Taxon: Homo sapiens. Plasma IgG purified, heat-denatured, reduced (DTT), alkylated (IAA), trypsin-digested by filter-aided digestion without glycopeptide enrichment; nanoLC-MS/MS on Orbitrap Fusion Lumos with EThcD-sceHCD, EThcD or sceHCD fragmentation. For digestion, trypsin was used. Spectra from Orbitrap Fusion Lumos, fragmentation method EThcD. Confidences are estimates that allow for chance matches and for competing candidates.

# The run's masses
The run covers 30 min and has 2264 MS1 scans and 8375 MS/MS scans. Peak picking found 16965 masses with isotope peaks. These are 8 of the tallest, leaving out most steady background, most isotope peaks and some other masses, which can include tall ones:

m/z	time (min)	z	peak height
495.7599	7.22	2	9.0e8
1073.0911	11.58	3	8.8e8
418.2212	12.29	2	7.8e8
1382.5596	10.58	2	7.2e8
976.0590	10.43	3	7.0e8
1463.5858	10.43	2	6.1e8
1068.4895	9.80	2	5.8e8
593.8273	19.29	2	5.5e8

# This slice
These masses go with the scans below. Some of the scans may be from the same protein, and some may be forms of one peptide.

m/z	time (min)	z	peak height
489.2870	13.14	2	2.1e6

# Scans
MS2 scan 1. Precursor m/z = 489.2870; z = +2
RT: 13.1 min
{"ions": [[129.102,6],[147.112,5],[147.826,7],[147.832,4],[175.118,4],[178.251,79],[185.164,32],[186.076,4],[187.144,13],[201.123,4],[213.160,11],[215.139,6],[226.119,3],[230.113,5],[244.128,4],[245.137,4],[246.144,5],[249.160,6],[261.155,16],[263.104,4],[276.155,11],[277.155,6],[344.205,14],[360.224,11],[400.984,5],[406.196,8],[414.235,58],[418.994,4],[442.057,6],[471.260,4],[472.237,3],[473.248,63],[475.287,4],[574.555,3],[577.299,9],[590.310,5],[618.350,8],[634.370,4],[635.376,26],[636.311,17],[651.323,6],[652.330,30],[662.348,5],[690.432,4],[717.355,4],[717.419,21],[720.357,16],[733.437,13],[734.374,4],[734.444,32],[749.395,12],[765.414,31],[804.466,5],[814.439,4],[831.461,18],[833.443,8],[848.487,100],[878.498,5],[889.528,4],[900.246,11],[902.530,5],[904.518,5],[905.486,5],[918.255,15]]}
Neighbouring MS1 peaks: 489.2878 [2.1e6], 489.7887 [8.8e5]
Shortlist: {"VIIYEVNK": 0.99}
From: Immunoglobulin lambda-1 light chain (P0DOX8)
Marked peaks:
129.10,y1-H2O
147.11,y1
185.16,a2
213.16,b2
244.13,y2-NH3
245.14,z2
246.14,z2+H
249.16,int(IY-CO)
261.16,y2
277.16,int(IY)
344.21,z3
360.22,y3
406.20,int(IYE)
471.26,y4-H2O
472.24,y4-NH3
473.25,z4
618.35,b5
634.37,c5-H
635.38,c5
636.31,z5
652.33,y5
717.42,b6
733.44,c6-H
734.44,c6
749.40,z6
765.41,y6
814.44,b7-NH3
831.46,b7
848.49,c7
878.50,y7

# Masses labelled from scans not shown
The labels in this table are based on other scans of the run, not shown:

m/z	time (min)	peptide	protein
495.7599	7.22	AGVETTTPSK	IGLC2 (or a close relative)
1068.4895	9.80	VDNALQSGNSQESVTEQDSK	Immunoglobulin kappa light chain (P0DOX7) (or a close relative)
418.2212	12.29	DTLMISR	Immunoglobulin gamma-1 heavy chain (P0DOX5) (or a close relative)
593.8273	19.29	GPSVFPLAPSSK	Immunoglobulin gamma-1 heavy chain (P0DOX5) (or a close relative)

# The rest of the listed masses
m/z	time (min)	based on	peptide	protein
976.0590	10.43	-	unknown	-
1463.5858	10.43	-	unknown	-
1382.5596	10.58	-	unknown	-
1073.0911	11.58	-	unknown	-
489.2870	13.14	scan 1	VIIYEVNK	Immunoglobulin lambda-1 light chain (P0DOX8)